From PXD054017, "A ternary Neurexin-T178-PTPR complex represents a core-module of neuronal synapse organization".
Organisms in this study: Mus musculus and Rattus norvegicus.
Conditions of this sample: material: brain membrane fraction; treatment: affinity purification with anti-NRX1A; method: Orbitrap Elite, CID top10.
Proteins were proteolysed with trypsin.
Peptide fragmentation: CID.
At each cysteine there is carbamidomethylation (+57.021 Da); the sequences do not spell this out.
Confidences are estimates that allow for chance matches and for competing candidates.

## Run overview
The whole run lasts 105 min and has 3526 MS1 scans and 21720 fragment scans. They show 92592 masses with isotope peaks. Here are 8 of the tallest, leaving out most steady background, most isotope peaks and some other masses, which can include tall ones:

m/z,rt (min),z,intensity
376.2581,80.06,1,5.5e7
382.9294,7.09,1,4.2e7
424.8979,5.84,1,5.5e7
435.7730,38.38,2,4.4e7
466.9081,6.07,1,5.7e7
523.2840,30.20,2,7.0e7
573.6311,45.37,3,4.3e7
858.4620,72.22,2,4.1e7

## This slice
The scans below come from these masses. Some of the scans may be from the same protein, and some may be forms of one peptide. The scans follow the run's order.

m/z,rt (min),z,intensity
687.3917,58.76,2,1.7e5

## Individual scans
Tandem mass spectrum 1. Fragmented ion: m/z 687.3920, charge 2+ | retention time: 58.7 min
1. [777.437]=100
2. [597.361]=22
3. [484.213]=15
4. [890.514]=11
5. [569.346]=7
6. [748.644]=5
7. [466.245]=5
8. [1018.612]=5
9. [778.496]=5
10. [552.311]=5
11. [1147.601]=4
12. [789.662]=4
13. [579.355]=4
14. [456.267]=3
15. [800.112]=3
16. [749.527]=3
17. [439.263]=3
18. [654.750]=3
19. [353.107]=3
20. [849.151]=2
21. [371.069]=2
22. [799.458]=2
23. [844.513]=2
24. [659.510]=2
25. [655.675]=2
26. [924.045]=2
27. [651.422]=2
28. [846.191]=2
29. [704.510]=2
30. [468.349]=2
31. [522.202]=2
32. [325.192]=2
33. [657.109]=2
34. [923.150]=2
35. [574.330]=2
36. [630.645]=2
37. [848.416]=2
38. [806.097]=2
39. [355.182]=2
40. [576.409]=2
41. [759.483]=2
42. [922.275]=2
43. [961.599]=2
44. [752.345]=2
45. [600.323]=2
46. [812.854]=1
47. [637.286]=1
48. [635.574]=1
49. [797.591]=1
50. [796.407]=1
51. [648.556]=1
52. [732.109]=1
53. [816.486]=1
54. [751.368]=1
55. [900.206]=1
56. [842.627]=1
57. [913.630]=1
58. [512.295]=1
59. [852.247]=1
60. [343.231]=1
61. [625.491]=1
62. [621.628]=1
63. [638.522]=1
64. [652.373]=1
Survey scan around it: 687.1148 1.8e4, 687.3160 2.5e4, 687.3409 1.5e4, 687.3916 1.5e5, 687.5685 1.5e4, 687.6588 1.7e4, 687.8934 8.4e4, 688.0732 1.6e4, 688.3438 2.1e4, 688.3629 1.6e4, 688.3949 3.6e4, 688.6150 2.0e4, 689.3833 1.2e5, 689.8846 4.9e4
Peak labels: y11^2+ at 574.330 | b6-H2O at 579.355 | b6 at 597.361 | y7 at 777.437 | y8 at 890.514 | y10 at 1018.612 | y11 at 1147.601
What it could be: {"ILEGAIPGTFVTR": 0.90}
From: Cadherin-15 (Cdh15, P33146)

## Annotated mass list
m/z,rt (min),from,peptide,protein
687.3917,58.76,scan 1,ILEGAIPGTFVTR,Cdh15